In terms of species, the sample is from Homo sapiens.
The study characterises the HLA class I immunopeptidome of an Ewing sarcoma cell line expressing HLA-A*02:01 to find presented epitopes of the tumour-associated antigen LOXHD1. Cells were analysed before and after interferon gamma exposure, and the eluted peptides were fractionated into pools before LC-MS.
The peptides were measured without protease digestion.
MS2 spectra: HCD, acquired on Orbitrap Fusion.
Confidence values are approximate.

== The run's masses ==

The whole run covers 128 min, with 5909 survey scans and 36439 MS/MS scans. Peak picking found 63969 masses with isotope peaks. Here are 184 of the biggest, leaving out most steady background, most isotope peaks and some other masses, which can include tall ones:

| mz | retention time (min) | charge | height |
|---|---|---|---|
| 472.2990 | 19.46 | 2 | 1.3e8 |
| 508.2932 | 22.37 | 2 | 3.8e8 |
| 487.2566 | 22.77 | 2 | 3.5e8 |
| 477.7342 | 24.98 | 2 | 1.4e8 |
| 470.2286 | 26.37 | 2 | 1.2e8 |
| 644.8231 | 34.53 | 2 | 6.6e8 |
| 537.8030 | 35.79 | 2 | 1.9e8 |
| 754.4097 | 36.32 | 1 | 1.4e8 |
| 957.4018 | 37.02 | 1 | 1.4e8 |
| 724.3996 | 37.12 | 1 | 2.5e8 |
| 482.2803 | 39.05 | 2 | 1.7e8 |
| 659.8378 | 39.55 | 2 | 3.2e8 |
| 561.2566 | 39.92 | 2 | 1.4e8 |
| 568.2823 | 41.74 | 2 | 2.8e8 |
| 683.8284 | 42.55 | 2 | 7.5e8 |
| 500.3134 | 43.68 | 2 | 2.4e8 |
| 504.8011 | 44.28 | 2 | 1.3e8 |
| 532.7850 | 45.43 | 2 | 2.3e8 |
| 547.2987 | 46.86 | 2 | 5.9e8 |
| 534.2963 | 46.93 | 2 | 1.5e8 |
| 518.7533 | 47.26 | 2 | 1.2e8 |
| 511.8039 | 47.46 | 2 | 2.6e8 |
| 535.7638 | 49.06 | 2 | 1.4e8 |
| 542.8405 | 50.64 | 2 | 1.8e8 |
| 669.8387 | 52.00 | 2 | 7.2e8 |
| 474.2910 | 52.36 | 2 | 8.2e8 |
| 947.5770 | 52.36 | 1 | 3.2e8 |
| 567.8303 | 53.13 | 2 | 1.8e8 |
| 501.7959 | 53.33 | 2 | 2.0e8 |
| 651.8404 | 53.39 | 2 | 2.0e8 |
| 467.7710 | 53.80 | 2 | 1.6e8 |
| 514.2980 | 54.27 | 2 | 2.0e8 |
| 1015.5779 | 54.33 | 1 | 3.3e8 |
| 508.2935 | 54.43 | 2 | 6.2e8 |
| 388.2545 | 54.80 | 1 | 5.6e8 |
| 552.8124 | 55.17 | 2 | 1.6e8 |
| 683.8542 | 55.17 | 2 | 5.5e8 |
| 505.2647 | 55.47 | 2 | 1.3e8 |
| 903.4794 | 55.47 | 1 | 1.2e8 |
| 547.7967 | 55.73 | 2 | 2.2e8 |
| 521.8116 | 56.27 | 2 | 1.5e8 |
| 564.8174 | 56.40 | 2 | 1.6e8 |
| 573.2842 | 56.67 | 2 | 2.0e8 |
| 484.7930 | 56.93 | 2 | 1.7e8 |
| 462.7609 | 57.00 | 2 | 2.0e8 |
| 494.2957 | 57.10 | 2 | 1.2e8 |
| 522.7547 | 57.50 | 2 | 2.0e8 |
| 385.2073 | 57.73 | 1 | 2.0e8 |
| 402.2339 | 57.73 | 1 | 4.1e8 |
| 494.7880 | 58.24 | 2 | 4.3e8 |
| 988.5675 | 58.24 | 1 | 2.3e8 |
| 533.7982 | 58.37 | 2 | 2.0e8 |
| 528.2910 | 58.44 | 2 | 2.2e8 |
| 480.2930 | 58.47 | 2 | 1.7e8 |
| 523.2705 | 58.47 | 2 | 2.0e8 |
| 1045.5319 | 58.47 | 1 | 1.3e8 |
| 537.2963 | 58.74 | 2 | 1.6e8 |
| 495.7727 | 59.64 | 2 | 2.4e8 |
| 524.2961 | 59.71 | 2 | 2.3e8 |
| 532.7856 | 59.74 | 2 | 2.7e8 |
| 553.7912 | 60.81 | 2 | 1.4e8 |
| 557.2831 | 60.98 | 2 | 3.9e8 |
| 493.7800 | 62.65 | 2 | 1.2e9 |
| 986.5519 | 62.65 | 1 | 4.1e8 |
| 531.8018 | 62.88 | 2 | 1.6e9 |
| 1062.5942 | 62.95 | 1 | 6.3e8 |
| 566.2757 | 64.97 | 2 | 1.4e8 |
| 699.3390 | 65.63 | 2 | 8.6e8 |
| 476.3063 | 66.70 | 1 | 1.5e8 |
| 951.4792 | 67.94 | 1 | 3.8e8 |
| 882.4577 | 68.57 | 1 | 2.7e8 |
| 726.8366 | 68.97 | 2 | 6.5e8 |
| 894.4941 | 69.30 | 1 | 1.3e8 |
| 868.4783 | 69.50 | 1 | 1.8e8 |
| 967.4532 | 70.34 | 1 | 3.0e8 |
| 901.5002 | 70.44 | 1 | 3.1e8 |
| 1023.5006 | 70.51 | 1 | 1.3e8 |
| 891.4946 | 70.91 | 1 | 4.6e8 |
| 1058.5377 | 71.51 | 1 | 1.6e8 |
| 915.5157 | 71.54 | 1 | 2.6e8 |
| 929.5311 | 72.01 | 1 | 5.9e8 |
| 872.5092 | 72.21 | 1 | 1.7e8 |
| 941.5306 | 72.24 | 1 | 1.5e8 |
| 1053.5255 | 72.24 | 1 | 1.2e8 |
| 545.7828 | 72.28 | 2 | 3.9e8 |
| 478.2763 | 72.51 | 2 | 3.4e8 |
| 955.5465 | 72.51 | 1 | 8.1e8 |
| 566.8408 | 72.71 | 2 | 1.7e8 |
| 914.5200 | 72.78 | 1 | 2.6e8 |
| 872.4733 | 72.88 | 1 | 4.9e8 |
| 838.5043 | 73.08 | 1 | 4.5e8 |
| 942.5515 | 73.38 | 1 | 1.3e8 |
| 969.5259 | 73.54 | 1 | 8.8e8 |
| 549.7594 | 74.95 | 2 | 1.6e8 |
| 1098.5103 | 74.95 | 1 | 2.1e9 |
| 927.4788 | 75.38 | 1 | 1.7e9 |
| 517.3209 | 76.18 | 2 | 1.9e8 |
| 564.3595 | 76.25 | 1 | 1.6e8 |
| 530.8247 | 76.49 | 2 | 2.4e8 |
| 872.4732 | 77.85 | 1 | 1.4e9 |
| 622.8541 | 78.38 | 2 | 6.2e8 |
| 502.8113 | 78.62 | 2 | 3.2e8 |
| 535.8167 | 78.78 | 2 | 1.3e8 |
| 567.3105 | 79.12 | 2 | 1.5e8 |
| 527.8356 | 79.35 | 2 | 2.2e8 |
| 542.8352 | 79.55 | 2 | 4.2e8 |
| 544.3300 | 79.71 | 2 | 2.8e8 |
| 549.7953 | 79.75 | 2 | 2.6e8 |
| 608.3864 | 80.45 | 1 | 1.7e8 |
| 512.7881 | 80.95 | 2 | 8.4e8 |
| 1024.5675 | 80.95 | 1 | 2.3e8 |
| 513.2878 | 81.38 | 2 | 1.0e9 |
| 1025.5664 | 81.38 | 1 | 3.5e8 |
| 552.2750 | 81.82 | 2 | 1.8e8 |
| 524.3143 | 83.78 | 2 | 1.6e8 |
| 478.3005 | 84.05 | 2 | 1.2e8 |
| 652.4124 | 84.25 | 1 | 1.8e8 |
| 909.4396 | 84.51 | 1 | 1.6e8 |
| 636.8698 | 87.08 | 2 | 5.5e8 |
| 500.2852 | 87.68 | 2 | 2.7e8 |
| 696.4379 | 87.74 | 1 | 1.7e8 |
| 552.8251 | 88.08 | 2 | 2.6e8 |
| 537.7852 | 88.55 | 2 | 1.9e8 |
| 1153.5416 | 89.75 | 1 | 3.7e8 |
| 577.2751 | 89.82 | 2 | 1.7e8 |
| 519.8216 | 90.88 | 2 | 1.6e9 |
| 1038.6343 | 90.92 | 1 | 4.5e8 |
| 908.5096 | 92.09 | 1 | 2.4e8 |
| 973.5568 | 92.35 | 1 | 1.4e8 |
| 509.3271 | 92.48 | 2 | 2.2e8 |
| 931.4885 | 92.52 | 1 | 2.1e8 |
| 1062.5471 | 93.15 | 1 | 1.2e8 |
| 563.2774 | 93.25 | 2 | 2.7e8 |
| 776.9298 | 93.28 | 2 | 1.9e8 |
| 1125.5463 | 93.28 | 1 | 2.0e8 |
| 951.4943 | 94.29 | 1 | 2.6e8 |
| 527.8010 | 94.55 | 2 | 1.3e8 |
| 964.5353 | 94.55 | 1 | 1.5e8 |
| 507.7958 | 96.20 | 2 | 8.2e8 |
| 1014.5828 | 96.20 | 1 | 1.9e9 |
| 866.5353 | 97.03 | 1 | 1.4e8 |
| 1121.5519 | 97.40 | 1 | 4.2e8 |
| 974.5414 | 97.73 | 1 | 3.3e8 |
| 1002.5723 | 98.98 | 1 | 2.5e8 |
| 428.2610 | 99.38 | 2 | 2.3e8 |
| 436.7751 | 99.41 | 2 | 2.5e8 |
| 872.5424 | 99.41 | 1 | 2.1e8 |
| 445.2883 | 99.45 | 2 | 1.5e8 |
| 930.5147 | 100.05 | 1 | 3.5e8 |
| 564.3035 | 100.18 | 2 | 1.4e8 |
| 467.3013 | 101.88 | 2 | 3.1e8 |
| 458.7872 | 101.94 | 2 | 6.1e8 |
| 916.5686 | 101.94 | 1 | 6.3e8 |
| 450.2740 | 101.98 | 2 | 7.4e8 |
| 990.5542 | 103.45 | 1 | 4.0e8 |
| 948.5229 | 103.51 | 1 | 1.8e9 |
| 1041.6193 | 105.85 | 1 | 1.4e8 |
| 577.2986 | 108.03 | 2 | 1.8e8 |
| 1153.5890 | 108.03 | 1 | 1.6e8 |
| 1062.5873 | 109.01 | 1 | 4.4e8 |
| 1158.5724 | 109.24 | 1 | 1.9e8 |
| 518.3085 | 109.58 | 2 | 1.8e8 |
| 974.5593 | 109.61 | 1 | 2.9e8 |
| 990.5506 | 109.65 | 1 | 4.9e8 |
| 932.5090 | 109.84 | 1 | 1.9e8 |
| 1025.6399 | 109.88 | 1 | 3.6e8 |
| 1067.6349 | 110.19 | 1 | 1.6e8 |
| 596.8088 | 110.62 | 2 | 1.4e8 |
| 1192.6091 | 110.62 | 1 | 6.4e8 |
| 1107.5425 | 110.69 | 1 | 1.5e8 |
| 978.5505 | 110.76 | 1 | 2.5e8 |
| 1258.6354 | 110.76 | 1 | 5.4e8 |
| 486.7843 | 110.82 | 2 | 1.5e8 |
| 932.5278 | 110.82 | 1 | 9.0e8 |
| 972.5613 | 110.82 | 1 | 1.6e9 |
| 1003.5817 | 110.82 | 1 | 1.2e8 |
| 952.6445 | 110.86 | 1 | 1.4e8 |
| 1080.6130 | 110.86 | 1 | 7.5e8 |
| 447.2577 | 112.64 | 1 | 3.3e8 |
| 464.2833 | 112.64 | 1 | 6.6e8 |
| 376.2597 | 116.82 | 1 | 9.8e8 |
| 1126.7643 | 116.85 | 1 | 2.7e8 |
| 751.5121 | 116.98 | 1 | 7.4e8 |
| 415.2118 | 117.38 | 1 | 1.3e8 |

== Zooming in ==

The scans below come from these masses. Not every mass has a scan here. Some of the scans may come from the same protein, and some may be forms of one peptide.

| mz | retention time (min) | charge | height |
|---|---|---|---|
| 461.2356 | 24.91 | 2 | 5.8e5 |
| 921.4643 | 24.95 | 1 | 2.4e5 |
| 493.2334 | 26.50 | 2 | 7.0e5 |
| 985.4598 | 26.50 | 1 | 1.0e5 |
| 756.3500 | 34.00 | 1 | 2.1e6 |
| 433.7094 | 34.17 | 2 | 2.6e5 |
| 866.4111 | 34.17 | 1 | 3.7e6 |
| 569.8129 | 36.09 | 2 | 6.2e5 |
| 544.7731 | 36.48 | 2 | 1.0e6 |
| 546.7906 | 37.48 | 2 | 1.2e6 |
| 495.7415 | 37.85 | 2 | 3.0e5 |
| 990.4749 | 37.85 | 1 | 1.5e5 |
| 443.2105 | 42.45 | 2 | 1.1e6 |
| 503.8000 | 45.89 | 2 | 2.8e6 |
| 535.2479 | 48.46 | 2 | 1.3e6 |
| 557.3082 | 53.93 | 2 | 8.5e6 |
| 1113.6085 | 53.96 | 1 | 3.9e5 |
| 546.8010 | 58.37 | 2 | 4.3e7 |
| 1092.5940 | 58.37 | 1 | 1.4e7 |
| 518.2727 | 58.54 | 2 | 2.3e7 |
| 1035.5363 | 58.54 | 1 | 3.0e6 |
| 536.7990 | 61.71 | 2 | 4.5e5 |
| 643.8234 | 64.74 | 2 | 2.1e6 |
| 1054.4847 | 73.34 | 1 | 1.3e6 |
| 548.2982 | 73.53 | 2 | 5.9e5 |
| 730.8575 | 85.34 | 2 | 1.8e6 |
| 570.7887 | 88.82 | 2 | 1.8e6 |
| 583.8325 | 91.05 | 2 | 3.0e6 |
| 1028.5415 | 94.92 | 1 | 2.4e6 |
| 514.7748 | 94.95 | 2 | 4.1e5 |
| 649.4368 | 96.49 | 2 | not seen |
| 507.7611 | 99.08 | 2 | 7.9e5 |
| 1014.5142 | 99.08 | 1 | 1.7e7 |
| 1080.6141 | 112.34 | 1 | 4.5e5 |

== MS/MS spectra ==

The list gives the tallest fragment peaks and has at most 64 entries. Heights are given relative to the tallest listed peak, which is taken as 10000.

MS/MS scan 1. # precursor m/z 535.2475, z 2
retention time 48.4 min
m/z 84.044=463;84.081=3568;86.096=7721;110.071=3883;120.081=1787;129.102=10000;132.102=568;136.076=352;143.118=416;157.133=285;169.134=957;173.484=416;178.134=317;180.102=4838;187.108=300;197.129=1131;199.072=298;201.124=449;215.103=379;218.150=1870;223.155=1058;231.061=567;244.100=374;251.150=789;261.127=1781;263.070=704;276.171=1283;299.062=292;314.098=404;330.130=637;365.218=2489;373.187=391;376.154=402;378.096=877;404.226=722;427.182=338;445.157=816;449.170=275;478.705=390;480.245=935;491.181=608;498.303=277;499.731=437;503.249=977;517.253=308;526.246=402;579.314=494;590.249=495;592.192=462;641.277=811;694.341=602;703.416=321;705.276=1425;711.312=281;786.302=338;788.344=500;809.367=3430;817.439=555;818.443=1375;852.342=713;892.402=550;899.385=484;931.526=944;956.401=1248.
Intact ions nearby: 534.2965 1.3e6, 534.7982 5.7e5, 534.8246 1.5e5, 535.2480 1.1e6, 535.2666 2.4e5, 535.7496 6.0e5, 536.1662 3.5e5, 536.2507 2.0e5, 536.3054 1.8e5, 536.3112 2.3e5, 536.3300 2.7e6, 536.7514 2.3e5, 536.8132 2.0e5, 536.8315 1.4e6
Peaks accounted for:
218.15: y2
365.22: y3
480.25: y4
579.31: y5
694.34: y6
809.37: y7
956.40: y8
478.71: y8 2+
261.13: b2
376.15: b3
491.18: b4
590.25: b5
705.28: b6
852.34: b7
201.12: y2-NH3
892.40: y8-CH4SO
197.13: b2-CH4SO
427.18: b4-CH4SO
641.28: b6-CH4SO
788.34: b7-CH4SO
503.25: prec-CH4SO 2+
526.25: prec-H2O 2+
330.13: internal DDV
378.10: internal M[+15.9949]DD
445.16: internal DDVD
84.08: imm K-NH3
86.10: imm L/I
120.08: imm F
Peptide matches:
1) LM[+15.9949]DDVDFKA (prob. 99%)

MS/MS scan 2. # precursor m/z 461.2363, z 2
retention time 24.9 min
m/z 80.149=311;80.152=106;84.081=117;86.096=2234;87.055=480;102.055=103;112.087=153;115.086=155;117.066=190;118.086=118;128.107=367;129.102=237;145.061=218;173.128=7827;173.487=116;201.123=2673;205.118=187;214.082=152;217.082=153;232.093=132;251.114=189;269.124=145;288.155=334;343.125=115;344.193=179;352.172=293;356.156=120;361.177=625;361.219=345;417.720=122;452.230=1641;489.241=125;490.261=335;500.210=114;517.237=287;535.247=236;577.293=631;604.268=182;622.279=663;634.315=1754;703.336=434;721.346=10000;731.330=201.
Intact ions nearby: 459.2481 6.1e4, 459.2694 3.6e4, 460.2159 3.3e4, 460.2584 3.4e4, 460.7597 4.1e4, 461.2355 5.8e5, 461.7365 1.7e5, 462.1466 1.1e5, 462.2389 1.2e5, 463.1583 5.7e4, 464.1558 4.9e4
Peaks accounted for:
118.09: y1
205.12: y2
361.22: y3
490.26: y4
577.29: y5
634.32: y6
721.35: y7
361.18: y7 2+
417.72: y8 2+
201.12: b2
288.16: b3
344.19: y3-NH3
703.34: y7-H2O
352.17: y7-H2O 2+
173.13: a2
452.23: prec-H2O 2+
117.07: internal SG-CO
145.06: internal SG
214.08: internal SGS-H2O
217.08: internal SE
232.09: internal SGS
86.10: imm L/I
102.06: imm E
112.09: imm R-NH3
Peptide matches:
1) SLSGSERSV (prob. 99%)

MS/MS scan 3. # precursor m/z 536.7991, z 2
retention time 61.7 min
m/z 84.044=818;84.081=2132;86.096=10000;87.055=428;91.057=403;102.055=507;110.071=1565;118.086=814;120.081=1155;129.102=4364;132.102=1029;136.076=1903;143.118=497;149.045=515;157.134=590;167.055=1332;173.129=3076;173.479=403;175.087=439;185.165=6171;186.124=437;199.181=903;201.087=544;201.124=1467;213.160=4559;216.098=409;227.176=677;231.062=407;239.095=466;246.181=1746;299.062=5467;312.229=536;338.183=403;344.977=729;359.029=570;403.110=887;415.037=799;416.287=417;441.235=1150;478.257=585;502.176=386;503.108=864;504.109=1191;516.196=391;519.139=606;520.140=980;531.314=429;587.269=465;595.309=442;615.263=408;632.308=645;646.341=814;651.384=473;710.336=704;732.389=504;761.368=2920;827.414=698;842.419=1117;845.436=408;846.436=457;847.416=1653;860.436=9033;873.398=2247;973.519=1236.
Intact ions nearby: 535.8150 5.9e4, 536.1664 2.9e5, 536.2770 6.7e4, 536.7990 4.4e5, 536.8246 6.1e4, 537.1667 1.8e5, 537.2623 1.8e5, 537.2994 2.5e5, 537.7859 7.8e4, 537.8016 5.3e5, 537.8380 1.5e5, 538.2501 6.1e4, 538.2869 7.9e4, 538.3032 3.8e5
Peaks accounted for:
118.09: y1
246.18: y2
416.29: y4
531.31: y5
646.34: y6
761.37: y7
860.44: y8
973.52: y9
213.16: b2
312.23: b3
827.41: b8
478.26: b9 2+
842.42: y8-H2O
185.17: a2
231.06: internal DD
403.11: internal DDDG
84.08: imm K-NH3
86.10: imm L/I
Peptide matches:
1) VLVDDDGIKV (prob. 99%)

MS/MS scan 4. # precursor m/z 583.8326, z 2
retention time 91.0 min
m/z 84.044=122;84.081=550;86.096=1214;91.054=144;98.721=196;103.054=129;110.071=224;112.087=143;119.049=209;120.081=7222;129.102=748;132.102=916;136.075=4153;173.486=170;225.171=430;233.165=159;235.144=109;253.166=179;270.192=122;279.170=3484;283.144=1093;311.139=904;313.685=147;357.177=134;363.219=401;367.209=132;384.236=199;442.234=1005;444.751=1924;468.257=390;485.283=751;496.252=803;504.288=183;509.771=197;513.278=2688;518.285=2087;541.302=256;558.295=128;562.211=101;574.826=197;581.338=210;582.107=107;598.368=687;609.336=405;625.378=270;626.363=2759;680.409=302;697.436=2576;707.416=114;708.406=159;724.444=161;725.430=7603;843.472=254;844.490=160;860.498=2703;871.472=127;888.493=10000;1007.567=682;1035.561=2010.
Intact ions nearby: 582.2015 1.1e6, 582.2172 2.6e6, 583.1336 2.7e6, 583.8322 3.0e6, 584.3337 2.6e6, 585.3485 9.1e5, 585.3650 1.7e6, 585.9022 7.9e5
Peaks accounted for:
132.10: y1
279.17: y2
442.23: y3
541.30: y4
270.19: b2
384.24: b3
513.28: b4
626.36: b5
313.69: b5 2+
725.43: b6
363.22: b6 2+
888.49: b7
444.75: b7 2+
1035.56: b8
518.29: b8 2+
253.17: b2-NH3
367.21: b3-NH3
496.25: b4-NH3
609.34: b5-NH3
707.42: b6-H2O
708.41: b6-NH3
871.47: b7-NH3
509.77: b8-NH3 2+
485.28: a4
598.37: a5
697.44: a6
860.50: a7
1007.57: a8
574.83: prec-H2O 2+
283.14: internal YF-CO
311.14: internal YF
357.18: internal INE
84.04: imm E-H2O
86.10: imm L/I
112.09: imm R-NH3
120.08: imm F
136.08: imm Y
Peptide matches:
1) RINEIVYFL (prob. 99%)

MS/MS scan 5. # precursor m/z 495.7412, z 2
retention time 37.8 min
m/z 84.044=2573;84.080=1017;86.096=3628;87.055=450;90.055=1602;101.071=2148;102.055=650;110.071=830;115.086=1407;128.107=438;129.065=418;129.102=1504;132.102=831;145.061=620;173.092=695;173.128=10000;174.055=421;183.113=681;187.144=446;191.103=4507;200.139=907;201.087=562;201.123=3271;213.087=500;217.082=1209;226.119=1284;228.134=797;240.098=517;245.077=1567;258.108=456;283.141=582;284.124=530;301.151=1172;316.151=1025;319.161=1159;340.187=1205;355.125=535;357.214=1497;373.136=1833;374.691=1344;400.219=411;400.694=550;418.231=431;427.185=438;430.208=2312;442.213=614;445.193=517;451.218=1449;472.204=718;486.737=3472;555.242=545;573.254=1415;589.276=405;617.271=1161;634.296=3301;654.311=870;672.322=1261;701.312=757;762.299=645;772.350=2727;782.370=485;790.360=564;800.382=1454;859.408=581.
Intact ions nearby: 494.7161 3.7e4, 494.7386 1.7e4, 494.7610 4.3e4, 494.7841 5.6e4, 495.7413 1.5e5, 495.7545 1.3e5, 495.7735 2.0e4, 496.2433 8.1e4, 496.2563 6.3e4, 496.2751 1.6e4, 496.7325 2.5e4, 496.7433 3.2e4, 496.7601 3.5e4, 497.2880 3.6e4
Peaks accounted for:
90.06: y1
191.10: y2
319.16: y3
418.23: y4
790.36: y7
201.12: b2
316.15: b3
445.19: b4
573.25: b5
672.32: b6
800.38: b7
173.09: y2-H2O
301.15: y3-H2O
400.22: y4-H2O
772.35: y7-H2O
183.11: b2-H2O
427.19: b4-H2O
555.24: b5-H2O
654.31: b6-H2O
782.37: b7-H2O
173.13: a2
486.74: prec-H2O 2+
200.14: internal QV-CO
217.08: internal DE-CO
228.13: internal QV
240.10: internal EQ-H2O
245.08: internal DE
258.11: internal EQ
355.13: internal DEQ-H2O
373.14: internal DEQ
472.20: internal DEQV
84.04: imm E-H2O
86.10: imm L/I
101.07: imm Q
102.06: imm E
Peptide matches:
1) SIDEQVQTA (prob. 99%)

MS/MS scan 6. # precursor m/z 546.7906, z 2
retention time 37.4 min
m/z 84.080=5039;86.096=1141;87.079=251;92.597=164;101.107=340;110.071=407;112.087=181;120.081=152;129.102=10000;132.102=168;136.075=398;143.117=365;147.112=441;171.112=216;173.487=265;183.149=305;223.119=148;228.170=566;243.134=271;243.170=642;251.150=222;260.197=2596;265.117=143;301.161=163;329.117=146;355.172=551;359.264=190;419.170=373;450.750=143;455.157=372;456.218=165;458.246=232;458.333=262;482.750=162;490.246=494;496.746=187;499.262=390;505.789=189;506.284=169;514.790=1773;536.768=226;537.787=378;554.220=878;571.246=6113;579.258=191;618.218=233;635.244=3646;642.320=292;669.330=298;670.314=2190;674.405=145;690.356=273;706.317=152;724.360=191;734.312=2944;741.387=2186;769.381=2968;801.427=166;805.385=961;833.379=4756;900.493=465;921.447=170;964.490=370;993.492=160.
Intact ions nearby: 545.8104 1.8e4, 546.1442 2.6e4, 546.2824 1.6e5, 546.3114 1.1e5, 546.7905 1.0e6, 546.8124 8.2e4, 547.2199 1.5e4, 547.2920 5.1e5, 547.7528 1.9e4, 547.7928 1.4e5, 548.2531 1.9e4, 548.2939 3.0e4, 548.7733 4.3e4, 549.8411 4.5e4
Peaks accounted for:
132.10: y1
260.20: y2
359.26: y3
458.33: y4
674.41: y6
419.17: b3
635.24: b5
734.31: b6
833.38: b7
243.17: y2-NH3
355.17: b3-CH4SO
456.22: b4-CH4SO
571.25: b5-CH4SO
618.22: b5-NH3
670.31: b6-CH4SO
769.38: b7-CH4SO
706.32: a6
805.39: a7
514.79: prec-CH4SO 2+
537.79: prec-H2O 2+
84.08: imm K-NH3
86.10: imm L/I
101.11: imm K
112.09: imm R-NH3
Peptide matches:
1) RM[+15.9949]DTDVVKL (prob. 99%)

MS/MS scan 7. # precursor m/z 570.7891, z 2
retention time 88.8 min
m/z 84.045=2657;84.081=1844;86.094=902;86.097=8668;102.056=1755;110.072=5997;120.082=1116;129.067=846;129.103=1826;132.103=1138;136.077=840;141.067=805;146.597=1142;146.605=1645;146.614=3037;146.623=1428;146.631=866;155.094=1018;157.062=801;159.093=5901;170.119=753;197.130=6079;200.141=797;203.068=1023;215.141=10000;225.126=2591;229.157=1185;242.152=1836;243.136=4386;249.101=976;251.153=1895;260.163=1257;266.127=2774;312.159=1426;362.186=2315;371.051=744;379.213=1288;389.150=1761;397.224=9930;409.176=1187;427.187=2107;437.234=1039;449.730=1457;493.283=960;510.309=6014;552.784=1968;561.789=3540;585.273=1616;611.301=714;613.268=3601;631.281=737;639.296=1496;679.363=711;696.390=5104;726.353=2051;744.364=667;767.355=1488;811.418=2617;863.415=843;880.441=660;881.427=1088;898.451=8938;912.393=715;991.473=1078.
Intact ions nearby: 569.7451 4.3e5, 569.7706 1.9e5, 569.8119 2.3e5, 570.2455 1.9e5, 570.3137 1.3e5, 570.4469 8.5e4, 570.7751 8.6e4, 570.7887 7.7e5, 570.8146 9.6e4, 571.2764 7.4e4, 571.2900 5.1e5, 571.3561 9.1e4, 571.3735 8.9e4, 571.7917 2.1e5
Peaks accounted for:
132.10: y1
260.16: y2
397.22: y3
510.31: y4
696.39: y5
811.42: y6
898.45: y7
449.73: y7 2+
243.14: b2
631.28: b5
744.36: b6
881.43: b7
242.15: y2-H2O
379.21: y3-H2O
493.28: y4-NH3
679.36: y5-NH3
880.44: y7-H2O
225.13: b2-H2O
312.16: b3-H2O
427.19: b4-H2O
613.27: b5-H2O
726.35: b6-H2O
863.42: b7-H2O
991.47: b8-H2O
102.06: a1
215.14: a2
561.79: prec-H2O 2+
203.07: internal SD
251.15: internal IH
266.13: internal HQ
389.15: internal SDW
437.23: internal WIH
84.05: imm E-H2O
86.10: imm L/I
110.07: imm H
159.09: imm W
Peptide matches:
1) ELSDWIHQL (prob. 99%)

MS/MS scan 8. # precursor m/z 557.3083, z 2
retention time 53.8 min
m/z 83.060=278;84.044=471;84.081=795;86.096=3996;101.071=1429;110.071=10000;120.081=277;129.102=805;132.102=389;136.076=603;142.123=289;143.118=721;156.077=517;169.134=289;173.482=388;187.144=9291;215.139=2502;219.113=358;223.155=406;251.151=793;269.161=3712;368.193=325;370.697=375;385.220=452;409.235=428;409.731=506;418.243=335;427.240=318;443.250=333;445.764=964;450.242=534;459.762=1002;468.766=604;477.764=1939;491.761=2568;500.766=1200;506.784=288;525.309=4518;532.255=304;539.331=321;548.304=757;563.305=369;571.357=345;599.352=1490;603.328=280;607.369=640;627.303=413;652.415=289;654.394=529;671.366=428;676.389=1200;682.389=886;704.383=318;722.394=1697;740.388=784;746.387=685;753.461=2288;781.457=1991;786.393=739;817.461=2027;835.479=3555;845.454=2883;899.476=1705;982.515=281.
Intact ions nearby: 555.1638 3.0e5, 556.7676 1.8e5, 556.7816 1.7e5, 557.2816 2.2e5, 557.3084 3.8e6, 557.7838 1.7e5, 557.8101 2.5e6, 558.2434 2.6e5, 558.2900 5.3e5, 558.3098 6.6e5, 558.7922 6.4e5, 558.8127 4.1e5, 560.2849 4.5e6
Peaks accounted for:
132.10: y1
269.16: y2
671.37: y5
786.39: y6
899.48: y7
450.24: y7 2+
506.78: y8 2+
215.14: b2
443.25: b4
599.35: b5
746.39: b6
845.45: b7
982.52: b8
491.76: b8 2+
251.15: y2-H2O
607.37: y5-CH4SO
722.39: y6-CH4SO
835.48: y7-CH4SO
418.24: y7-CH4SO 2+
682.39: b6-CH4SO
781.46: b7-CH4SO
187.14: a2
571.36: a5
817.46: a7
525.31: prec-CH4SO 2+
548.30: prec-H2O 2+
385.22: internal LDR
532.26: internal LDRM[+15.9949]
86.10: imm L/I
110.07: imm H
Peptide matches:
1) TLLDRM[+15.9949]VHL (prob. 99%)

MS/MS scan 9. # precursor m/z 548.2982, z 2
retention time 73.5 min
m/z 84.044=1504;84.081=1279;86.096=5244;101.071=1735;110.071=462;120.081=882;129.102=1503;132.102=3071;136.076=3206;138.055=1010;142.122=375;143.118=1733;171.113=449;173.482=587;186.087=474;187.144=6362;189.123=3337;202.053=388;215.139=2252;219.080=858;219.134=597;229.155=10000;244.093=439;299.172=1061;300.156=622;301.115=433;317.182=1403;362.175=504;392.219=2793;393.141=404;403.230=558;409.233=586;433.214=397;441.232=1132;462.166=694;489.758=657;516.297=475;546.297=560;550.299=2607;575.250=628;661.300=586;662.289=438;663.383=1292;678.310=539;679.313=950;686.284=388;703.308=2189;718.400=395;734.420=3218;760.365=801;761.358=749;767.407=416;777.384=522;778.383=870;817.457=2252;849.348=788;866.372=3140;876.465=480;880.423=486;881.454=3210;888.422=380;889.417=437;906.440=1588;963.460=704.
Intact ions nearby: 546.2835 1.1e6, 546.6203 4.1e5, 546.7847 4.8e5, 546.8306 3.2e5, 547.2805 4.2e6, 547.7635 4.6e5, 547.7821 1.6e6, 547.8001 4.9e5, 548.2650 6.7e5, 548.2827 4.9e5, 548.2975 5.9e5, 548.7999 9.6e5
Peaks accounted for:
403.23: y3
550.30: y4
663.38: y5
734.42: y6
881.45: y7
441.23: y7 2+
215.14: b2
362.18: b3
433.21: b4
546.30: b5
489.76: b8 2+
817.46: y7-CH4SO
409.23: y7-CH4SO 2+
187.14: a2
516.30: prec-CH4SO 2+
84.04: imm E-H2O
86.10: imm L/I
120.08: imm F
Peptide matches:
1) TLM[+15.9949]AIFREV (prob. 99%)

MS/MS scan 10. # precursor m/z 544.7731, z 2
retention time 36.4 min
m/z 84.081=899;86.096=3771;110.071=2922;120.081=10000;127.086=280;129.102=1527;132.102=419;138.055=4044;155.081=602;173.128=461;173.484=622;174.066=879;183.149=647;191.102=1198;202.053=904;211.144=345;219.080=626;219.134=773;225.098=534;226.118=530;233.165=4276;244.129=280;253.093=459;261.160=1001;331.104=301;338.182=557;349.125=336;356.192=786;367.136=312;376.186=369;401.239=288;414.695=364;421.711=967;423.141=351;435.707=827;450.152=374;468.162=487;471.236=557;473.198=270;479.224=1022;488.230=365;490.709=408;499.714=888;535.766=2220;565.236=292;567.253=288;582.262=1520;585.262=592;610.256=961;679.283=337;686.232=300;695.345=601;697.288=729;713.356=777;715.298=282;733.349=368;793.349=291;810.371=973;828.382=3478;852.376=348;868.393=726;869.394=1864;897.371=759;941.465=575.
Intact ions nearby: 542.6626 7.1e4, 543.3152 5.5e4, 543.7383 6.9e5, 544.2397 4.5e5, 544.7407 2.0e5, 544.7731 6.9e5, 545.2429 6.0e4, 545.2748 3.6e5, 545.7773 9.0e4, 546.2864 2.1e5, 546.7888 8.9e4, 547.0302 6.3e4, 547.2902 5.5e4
Peaks accounted for:
132.10: y1
219.13: y2
356.19: y3
585.26: y5
713.36: y6
828.38: y7
414.70: y7 2+
941.47: y8
471.24: y8 2+
261.16: b2
376.19: b3
733.35: b6
435.71: b7 2+
479.22: b8 2+
338.18: y3-H2O
567.25: y5-H2O
695.35: y6-H2O
810.37: y7-H2O
244.13: b4-NH3 2+
233.17: a2
535.77: prec-H2O 2+
225.10: internal HS
253.09: internal DH
367.14: internal NDH
473.20: internal DKND
84.08: imm K-NH3
86.10: imm L/I
110.07: imm H
120.08: imm F
Peptide matches:
1) FLDKNDHSL (prob. 99%)

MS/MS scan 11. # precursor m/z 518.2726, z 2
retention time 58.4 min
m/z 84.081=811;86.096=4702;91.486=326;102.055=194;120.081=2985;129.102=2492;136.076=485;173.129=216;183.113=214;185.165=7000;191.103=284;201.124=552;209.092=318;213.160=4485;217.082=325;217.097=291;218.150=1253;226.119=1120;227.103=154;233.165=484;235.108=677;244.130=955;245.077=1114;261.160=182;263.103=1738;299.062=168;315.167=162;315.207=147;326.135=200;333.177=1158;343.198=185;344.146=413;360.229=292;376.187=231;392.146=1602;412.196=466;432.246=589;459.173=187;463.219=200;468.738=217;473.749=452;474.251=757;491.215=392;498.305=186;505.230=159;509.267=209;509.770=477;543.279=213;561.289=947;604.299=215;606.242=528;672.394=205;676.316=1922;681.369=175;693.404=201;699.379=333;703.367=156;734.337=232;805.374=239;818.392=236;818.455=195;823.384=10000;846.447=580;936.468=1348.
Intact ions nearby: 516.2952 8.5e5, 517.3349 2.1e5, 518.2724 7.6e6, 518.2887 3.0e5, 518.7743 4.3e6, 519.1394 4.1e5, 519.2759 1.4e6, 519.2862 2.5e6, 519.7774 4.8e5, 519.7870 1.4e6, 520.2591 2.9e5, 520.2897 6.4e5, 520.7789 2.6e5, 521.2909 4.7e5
Peaks accounted for:
218.15: y2
333.18: y3
432.25: y4
561.29: y5
676.32: y6
823.38: y7
412.20: y7 2+
936.47: y8
468.74: y8 2+
213.16: b2
360.23: b3
604.30: b5
703.37: b6
818.39: b7
473.75: b8 2+
201.12: y2-NH3
315.17: y3-H2O
543.28: y5-H2O
805.37: y7-H2O
185.17: a2
509.27: prec-H2O 2+
217.08: internal DE-CO
233.17: internal LF-CO
235.11: internal FD-CO
244.13: internal DK
245.08: internal DE
261.16: internal LF
263.10: internal FD
326.14: internal DEV-H2O
343.20: internal VDK
344.15: internal DEV
376.19: internal LFD
392.15: internal FDE
459.17: internal DEVD
491.22: internal FDEV
505.23: internal LFDE
84.08: imm K-NH3
86.10: imm L/I
102.06: imm E
120.08: imm F
Peptide matches:
1) VLFDEVDKA (prob. 99%)

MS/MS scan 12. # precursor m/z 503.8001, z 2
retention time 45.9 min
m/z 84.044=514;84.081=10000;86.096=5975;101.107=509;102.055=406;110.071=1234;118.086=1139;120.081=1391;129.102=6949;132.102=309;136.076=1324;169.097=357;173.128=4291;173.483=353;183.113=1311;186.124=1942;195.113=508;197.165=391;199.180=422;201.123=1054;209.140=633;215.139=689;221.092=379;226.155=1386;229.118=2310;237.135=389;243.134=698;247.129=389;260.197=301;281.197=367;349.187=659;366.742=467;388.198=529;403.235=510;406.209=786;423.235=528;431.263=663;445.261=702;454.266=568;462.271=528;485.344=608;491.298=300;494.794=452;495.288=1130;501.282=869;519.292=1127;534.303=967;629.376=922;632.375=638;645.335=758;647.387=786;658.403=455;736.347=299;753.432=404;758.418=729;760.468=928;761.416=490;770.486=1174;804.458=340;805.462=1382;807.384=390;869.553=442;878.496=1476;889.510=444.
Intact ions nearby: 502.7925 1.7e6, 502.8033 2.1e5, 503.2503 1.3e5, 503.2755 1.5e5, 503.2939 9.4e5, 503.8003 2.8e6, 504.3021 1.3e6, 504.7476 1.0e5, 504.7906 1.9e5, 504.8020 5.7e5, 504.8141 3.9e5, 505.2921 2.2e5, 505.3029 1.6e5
Peaks accounted for:
118.09: y1
247.13: y2
878.50: y8
186.12: b2
349.19: b3
406.21: b4
534.30: b5
647.39: b6
760.47: b7
889.51: b8
445.26: b8 2+
229.12: y2-H2O
169.10: b2-NH3
388.20: b4-H2O
629.38: b6-H2O
101.11: a1
494.79: prec-H2O 2+
495.29: prec-NH3 2+
462.27: internal YGKI
84.04: imm E-H2O
84.08: imm K-NH3
86.10: imm L/I
102.06: imm E
136.08: imm Y
Peptide matches:
1) KGYGKILEV (prob. 99%)

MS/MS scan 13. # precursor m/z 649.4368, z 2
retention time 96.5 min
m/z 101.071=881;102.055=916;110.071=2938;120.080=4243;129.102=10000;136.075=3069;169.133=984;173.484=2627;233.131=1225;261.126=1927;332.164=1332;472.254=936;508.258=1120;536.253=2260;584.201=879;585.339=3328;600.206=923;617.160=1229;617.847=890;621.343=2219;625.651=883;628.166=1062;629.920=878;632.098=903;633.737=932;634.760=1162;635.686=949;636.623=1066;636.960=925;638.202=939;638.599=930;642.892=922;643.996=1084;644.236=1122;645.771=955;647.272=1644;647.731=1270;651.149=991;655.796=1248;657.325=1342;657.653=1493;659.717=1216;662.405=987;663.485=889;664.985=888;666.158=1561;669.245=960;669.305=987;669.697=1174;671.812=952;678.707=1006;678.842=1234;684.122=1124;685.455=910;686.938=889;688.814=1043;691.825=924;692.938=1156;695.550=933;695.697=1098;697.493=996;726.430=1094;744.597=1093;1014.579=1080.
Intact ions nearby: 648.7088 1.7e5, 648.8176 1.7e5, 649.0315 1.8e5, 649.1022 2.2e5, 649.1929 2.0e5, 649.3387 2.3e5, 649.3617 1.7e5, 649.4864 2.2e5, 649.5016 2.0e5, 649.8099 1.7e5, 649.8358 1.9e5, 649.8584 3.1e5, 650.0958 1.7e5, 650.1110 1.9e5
Peaks accounted for: no assignments
Peptide matches: unidentified

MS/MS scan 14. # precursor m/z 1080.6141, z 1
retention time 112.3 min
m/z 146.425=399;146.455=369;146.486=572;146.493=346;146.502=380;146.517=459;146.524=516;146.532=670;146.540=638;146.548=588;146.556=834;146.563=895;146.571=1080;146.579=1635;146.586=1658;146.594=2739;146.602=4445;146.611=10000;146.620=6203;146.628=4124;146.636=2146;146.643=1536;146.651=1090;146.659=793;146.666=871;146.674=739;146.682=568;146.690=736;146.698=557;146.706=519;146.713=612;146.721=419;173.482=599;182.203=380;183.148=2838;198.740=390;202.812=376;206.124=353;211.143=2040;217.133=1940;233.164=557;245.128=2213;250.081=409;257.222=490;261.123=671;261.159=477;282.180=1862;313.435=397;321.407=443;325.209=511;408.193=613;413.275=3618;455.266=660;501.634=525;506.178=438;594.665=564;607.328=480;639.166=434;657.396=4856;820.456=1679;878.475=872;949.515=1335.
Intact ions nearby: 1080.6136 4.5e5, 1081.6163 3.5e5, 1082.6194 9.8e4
Peaks accounted for:
413.28: y4
657.40: y6
820.46: y7
261.16: b2
878.48: b7
949.52: b8
233.16: a2
Peptide matches:
1) FLYPFPLAL (prob. 98%)

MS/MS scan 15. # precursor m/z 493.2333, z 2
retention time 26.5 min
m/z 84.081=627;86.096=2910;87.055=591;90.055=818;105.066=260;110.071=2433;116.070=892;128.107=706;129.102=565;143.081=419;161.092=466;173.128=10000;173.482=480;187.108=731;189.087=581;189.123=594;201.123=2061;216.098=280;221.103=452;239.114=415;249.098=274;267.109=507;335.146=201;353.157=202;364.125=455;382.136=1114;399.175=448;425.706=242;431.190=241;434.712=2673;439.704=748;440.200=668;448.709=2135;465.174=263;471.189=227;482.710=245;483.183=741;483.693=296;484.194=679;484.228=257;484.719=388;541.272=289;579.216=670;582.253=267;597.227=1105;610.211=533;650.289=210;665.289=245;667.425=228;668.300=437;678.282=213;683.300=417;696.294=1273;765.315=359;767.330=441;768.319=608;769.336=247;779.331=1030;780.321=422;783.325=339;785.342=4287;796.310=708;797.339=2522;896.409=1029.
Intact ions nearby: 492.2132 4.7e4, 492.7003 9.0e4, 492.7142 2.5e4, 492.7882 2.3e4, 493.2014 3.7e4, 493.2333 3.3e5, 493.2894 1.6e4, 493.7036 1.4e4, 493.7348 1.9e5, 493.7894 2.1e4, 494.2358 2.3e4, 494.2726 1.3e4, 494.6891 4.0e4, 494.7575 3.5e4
Peaks accounted for:
90.06: y1
189.12: y2
541.27: y5
785.34: y7
201.12: b2
582.25: b5
683.30: b6
797.34: b7
399.18: b7 2+
896.41: b8
448.71: b8 2+
767.33: y7-H2O
768.32: y7-NH3
665.29: b6-H2O
779.33: b7-H2O
780.32: b7-NH3
439.70: b8-H2O 2+
440.20: b8-NH3 2+
173.13: a2
484.23: prec-H2O 2+
484.72: prec-NH3 2+
216.10: internal TN
221.10: internal HT-H2O
239.11: internal HT
249.10: internal EH-H2O
267.11: internal EH
335.15: internal HTN-H2O
353.16: internal HTN
364.13: internal DEH-H2O
382.14: internal DEH
483.18: internal DEHT
86.10: imm L/I
87.06: imm N
110.07: imm H
Peptide matches:
1) SIDEHTNVA (prob. 99%)

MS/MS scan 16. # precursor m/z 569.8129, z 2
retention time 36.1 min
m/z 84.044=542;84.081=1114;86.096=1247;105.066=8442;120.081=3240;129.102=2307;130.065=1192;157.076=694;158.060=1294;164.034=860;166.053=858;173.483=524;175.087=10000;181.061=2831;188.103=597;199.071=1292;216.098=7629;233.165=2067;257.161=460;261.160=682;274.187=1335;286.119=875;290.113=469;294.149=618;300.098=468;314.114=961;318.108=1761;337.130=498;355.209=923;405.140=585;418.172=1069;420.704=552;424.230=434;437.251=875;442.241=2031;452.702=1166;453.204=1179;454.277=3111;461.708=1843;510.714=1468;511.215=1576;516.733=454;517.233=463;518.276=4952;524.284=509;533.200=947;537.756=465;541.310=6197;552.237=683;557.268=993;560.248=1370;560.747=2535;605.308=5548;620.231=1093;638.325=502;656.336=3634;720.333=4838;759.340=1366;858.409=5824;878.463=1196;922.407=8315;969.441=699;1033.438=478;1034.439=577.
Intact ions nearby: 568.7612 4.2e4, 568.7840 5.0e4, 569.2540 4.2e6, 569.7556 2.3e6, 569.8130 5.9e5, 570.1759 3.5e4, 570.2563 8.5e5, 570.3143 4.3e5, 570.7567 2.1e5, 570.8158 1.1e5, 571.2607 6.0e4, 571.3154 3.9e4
Peaks accounted for:
166.05: y1
294.15: y2
878.46: y7
261.16: b2
233.17: a2
84.04: imm E-H2O
84.08: imm K-NH3
86.10: imm L/I
120.08: imm F
Peptide matches:
1) FLEEKVVKM[+15.9949] (prob. 45%)

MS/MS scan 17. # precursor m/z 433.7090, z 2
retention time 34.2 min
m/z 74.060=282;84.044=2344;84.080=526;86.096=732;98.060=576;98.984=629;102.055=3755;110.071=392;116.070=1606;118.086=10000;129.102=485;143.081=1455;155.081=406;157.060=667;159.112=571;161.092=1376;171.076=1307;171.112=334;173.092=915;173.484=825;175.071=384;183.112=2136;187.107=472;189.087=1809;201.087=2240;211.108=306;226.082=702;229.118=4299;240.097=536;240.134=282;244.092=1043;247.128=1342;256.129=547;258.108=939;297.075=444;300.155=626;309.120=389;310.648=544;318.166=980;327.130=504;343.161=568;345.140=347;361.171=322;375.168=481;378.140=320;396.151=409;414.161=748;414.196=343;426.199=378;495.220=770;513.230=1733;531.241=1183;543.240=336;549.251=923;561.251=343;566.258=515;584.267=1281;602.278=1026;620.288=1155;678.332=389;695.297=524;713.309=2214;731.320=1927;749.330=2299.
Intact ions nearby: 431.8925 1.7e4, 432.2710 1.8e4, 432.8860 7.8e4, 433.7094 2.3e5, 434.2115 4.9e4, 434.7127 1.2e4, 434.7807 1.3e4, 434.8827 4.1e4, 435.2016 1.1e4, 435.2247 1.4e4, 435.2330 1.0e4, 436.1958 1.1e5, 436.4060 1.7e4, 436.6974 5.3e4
Peaks accounted for:
118.09: y1
247.13: y2
318.17: y3
678.33: y7
189.09: b2
549.25: b6
620.29: b7
749.33: b8
229.12: y2-H2O
300.16: y3-H2O
171.08: b2-H2O
258.11: b3-H2O
345.14: b4-H2O
531.24: b6-H2O
602.28: b7-H2O
731.32: b8-H2O
161.09: a2
157.06: internal SS-H2O
159.11: internal SV-CO
171.11: internal VA
173.09: internal AE-CO
175.07: internal SS
187.11: internal SV
201.09: internal AE
361.17: internal SSSV
74.06: imm T
84.04: imm E-H2O
102.06: imm E
Peptide matches:
1) STSSSVAEV (prob. 90%)

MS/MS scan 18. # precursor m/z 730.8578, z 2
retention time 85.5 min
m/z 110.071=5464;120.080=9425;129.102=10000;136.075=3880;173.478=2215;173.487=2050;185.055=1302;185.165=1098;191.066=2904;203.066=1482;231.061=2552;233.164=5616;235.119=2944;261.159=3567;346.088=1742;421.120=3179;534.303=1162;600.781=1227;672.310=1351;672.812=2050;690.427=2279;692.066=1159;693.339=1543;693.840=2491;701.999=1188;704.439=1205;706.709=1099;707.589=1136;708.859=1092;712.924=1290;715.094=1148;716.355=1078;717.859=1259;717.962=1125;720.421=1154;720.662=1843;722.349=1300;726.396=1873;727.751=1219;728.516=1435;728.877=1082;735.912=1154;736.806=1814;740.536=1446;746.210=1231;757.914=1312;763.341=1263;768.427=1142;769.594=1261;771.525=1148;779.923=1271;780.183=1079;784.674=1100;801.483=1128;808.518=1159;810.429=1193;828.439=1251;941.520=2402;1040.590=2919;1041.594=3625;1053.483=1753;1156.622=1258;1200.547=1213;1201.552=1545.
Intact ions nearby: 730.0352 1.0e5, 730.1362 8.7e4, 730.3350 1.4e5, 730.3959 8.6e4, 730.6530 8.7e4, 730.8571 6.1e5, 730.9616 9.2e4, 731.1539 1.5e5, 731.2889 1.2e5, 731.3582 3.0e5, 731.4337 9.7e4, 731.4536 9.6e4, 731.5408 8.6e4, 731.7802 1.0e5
Peaks accounted for:
191.07: y2
421.12: y4
1053.48: y10
1200.55: y11
600.78: y11 2+
261.16: b2
828.44: b7
941.52: b8
1040.59: b9
693.34: b12 2+
810.43: b7-H2O
233.16: a2
346.09: internal DDD
534.30: internal PHSVL
110.07: imm H
120.08: imm F
693.84: b12 2+ M+1
1041.59: b9 M+1
1201.55: y11 M+1
Peptide matches:
1) FLFPHSVLVDDDG (prob. 99%)

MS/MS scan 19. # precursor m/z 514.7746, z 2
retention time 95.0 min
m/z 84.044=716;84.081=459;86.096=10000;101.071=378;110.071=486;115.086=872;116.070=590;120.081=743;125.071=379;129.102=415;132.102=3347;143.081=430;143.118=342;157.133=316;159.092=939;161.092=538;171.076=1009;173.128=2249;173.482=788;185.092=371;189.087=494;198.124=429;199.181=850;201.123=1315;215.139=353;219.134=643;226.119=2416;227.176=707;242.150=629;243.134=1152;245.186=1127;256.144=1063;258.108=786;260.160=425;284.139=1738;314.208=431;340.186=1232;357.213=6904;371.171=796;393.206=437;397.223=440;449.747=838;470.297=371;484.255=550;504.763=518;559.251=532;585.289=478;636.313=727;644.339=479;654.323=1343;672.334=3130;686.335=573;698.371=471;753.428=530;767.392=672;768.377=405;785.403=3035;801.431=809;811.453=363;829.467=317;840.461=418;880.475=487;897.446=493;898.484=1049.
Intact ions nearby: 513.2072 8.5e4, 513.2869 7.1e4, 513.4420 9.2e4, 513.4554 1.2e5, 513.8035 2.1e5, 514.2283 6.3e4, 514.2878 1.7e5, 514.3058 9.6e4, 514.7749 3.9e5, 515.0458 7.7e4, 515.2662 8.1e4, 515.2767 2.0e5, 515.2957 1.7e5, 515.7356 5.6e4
Peaks accounted for:
132.10: y1
260.16: y2
357.21: y3
470.30: y4
753.43: y6
840.46: y7
189.09: b2
559.25: b5
672.33: b6
897.45: b8
242.15: y2-H2O
243.13: y2-NH3
340.19: y3-NH3
171.08: b2-H2O
258.11: b3-H2O
654.32: b6-H2O
161.09: a2
644.34: a6
185.09: internal SP
198.12: internal PQ-CO
226.12: internal PQ
256.14: internal PW-CO
284.14: internal PW
371.17: internal SPW
397.22: internal PWI
484.26: internal SPWI
84.04: imm Q-NH3
86.10: imm L/I
101.07: imm Q
159.09: imm W
Peptide matches:
1) STSPWIPQL (prob. 99%)
Likely interfering peptide: SILEENVLL (2+, m/z 515.30): b2 201.12, y2 245.19, b3 314.21, b6 686.34, b7 785.40, y7 829.47, b8 898.48

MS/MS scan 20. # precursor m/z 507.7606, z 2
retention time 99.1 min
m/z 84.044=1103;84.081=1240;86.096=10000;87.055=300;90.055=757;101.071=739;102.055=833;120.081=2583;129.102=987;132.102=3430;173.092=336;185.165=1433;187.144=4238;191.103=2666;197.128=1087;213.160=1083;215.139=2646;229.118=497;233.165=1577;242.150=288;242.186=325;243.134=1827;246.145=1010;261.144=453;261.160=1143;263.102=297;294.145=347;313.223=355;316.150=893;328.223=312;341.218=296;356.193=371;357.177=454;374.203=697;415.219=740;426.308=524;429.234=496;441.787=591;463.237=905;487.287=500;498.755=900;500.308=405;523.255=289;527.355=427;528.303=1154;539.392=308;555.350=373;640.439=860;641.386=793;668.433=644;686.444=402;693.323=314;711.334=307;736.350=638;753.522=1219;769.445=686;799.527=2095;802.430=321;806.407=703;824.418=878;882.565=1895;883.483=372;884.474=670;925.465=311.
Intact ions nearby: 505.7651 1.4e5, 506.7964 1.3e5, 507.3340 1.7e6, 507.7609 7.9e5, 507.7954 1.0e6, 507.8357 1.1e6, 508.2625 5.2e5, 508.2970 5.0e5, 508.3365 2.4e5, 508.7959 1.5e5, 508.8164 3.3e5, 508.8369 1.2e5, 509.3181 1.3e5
Peaks accounted for:
90.06: y1
191.10: y2
261.16: b2
523.26: b4
711.33: b6
824.42: b7
925.47: b8
173.09: y2-H2O
736.35: y7-H2O
693.32: b6-H2O
806.41: b7-H2O
233.17: a2
498.76: prec-H2O 2+
86.10: imm L/I
120.08: imm F
Peptide matches:
1) FLFDSTLTA (prob. 90%)
Likely interfering peptide: TLLKALLEI (2+, m/z 507.33): y1 132.10, b2 215.14, y2 261.14, b3 328.22, b5 527.36, b6 640.44, y6 686.44, b7 753.52, y7 799.53, b8 882.57

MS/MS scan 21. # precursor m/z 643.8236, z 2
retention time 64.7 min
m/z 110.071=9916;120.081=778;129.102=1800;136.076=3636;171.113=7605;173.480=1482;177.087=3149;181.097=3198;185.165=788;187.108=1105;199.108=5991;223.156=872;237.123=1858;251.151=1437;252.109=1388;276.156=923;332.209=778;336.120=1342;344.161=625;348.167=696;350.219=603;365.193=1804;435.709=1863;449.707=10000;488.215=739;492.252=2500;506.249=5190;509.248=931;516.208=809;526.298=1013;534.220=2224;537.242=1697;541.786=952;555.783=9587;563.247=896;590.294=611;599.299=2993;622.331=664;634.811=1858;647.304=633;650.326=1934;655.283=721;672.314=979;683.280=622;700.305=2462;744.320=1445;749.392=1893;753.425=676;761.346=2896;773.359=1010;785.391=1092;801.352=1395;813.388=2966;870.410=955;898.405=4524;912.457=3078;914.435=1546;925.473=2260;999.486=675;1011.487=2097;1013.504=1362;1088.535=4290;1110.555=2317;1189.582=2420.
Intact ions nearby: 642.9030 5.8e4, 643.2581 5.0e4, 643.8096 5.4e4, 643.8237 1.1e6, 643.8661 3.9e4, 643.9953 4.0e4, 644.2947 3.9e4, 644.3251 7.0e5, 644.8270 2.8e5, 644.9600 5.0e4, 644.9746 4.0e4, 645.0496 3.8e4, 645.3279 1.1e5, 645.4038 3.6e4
Peaks accounted for:
177.09: y2
276.16: y3
526.30: y5
753.43: y7
925.47: y9
1088.54: y10
1189.58: y11
199.11: b2
534.22: b5
647.30: b6
761.35: b7
898.41: b8
449.71: b8 2+
1011.49: b9
506.25: b9 2+
1110.56: b10
555.78: b10 2+
599.30: b11 2+
622.33: y6-H2O
181.10: b2-H2O
344.16: b3-H2O
516.21: b5-H2O
744.32: b7-NH3
590.29: b11-H2O 2+
171.11: a2
870.41: a8
634.81: prec-H2O 2+
187.11: internal VS
223.16: internal HL-CO
251.15: internal HL
252.11: internal NH
336.12: internal YGD
350.22: internal HLV
365.19: internal LNH
110.07: imm H
136.08: imm Y
Peptide matches:
1) PTYGDLNHLVSA (prob. 99%)

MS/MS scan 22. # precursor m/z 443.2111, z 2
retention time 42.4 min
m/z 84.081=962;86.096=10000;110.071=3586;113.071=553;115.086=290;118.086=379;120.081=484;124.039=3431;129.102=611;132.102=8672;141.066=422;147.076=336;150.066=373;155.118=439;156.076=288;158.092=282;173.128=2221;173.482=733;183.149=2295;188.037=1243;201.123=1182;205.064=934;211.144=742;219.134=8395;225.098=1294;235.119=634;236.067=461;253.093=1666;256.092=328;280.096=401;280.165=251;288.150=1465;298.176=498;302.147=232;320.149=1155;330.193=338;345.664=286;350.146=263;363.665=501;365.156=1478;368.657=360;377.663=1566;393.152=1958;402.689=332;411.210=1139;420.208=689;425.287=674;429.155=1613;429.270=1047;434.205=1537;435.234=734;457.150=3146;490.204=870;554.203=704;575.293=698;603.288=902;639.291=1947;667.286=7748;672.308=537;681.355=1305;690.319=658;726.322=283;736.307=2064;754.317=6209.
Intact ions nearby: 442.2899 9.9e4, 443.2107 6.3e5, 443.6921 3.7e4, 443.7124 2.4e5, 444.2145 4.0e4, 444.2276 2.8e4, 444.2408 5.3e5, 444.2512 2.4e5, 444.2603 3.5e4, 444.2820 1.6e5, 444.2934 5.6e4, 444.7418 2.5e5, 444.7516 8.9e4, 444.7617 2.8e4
Peaks accounted for:
132.10: y1
219.13: y2
429.27: y4
681.36: y6
205.06: b2
457.15: b4
554.20: b5
667.29: b6
754.32: b7
377.66: b7 2+
201.12: y2-H2O
141.07: b2-CH4SO
256.09: b3-CH4SO
393.15: b4-CH4SO
490.20: b5-CH4SO
603.29: b6-CH4SO
690.32: b7-CH4SO
736.31: b7-H2O
368.66: b7-H2O 2+
429.16: a4
639.29: a6
726.32: a7
411.21: prec-CH4SO 2+
434.21: prec-H2O 2+
183.15: internal PI-CO
211.14: internal PI
225.10: internal DH-CO
235.12: internal HP
253.09: internal DH
280.17: internal PIS-H2O
298.18: internal PIS
350.15: internal DHP
435.23: internal HPIS
86.10: imm L/I
110.07: imm H
Peptide matches:
1) GM[+15.9949]DHPISL (prob. 99%)

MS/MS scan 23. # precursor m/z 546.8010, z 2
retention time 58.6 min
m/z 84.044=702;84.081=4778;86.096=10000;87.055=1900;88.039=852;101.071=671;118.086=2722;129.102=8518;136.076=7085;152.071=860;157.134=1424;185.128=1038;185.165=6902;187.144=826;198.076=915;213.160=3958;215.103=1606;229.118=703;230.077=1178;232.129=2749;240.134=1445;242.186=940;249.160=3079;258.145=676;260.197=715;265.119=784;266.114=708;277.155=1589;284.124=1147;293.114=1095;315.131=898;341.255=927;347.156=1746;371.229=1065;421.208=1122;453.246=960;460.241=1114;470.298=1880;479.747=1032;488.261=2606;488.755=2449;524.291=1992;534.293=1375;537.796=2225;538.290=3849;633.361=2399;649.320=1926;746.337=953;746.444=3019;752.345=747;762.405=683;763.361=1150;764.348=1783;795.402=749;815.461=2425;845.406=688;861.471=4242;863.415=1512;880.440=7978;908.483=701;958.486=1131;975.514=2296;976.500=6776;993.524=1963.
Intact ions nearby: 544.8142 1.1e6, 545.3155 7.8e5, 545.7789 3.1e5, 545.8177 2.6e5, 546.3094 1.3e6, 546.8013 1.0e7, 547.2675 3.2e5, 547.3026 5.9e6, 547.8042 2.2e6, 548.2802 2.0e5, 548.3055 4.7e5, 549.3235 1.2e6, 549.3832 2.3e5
Peaks accounted for:
118.09: y1
232.13: y2
347.16: y3
460.24: y4
752.35: y6
880.44: y7
993.52: y8
213.16: b2
341.26: b3
470.30: b4
633.36: b5
746.44: b6
861.47: b7
975.51: b8
488.26: b8 2+
215.10: y2-NH3
863.42: y7-NH3
976.50: y8-NH3
488.76: y8-NH3 2+
958.49: b8-NH3
479.75: b8-NH3 2+
185.17: a2
537.80: prec-H2O 2+
538.29: prec-NH3 2+
229.12: internal LD
230.08: internal DN
240.13: internal KE-H2O
242.19: internal LK
249.16: internal YL-CO
258.15: internal KE
265.12: internal EY-CO
277.16: internal YL
293.11: internal EY
371.23: internal LKE
421.21: internal KEY
534.29: internal LKEY
84.04: imm E-H2O
84.08: imm K-NH3
86.10: imm L/I
87.06: imm N
88.04: imm D
136.08: imm Y
Peptide matches:
1) VLKEYLDNV (prob. 99%)

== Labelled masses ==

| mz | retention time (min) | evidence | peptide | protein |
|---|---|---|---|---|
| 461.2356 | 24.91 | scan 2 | SLSGSERSV | CEP350 |
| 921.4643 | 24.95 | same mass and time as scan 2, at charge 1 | SLSGSERSV | CEP350 |
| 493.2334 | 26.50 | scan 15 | SIDEHTNVA | FAM91A1 |
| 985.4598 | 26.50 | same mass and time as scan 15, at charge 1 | SIDEHTNVA | FAM91A1 |
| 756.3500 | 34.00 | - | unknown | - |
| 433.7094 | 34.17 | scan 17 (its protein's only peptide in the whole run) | STSSSVAEV | IRF2BPL (rests on one peptide) |
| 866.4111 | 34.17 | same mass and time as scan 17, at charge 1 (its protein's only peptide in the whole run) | STSSSVAEV | IRF2BPL (rests on one peptide) |
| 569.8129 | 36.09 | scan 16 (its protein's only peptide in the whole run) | FLEEKVVKM[+15.9949] (only a guess) | GTF2H1, if the peptide is right (rests on one peptide) |
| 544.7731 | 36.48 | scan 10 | FLDKNDHSL | CIT |
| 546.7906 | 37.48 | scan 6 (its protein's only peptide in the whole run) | RM[+15.9949]DTDVVKL | UBE2H (rests on one peptide) |
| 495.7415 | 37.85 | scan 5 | SIDEQVQTA | CEP350 |
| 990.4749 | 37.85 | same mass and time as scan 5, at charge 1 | SIDEQVQTA | CEP350 |
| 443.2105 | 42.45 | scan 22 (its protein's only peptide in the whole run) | GM[+15.9949]DHPISL | RBMS2 (rests on one peptide) |
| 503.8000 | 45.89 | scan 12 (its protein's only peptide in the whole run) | KGYGKILEV | SRSF4 (rests on one peptide) |
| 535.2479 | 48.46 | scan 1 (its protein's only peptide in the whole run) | LM[+15.9949]DDVDFKA | HYOU1 (rests on one peptide) |
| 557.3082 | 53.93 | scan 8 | TLLDRM[+15.9949]VHL | NELFCD |
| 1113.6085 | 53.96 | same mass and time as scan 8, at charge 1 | TLLDRM[+15.9949]VHL | NELFCD |
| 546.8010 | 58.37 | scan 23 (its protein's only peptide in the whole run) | VLKEYLDNV | ABCD3 (rests on one peptide) |
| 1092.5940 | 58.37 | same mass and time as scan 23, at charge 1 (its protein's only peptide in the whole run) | VLKEYLDNV | ABCD3 (rests on one peptide) |
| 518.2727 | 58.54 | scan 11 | VLFDEVDKA | CLPB |
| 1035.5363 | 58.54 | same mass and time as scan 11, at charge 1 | VLFDEVDKA | CLPB |
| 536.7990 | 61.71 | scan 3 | VLVDDDGIKV | TMEM106C |
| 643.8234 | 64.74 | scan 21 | PTYGDLNHLVSA | TUBB (or a close relative) |
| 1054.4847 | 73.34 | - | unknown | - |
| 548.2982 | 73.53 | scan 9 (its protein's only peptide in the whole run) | TLM[+15.9949]AIFREV | GPRASP3 (rests on one peptide) |
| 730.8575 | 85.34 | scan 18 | FLFPHSVLVDDDG | TMEM106C |
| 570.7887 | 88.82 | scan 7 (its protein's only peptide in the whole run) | ELSDWIHQL | TNNT1 (rests on one peptide) |
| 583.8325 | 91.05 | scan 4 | RINEIVYFL | CLPB |
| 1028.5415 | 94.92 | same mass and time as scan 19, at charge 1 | STSPWIPQL | CIT |
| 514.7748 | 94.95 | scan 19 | STSPWIPQL | CIT |
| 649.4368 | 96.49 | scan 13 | unknown | - |
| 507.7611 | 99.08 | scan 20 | FLFDSTLTA | FAM91A1 (or a close relative) |
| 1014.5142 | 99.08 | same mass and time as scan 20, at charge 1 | FLFDSTLTA | FAM91A1 (or a close relative) |
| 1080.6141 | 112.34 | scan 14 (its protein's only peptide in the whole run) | FLYPFPLAL | TMEM41B (rests on one peptide) |

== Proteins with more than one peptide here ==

- Scans 2 and 5: 2 peptides of Centrosome-associated protein 350 (CEP350, Q5VT06). These scans cover residues 1572-1580 and 2172-2180 of its 3117 residues.
- Scans 3 and 18: 2 peptides of Transmembrane protein 106C (TMEM106C, Q9BVX2). These scans cover residues 105-120 of its 250 residues.
- Scans 4 and 11: 2 peptides of Mitochondrial disaggregase (CLPB, Q9H078). These scans cover residues 451-459 and 561-569 of its 707 residues.
- Scans 10 and 19: 2 peptides of Citron Rho-interacting kinase (CIT, O14578). These scans cover residues 152-160 and 1764-1772 of its 2027 residues.
- Scans 15 and 20: 2 peptides of Protein FAM91A1 (FAM91A1, Q658Y4). These scans cover residues 261-269 and 380-388 of its 838 residues. 1 of the peptides could also come from a close relative.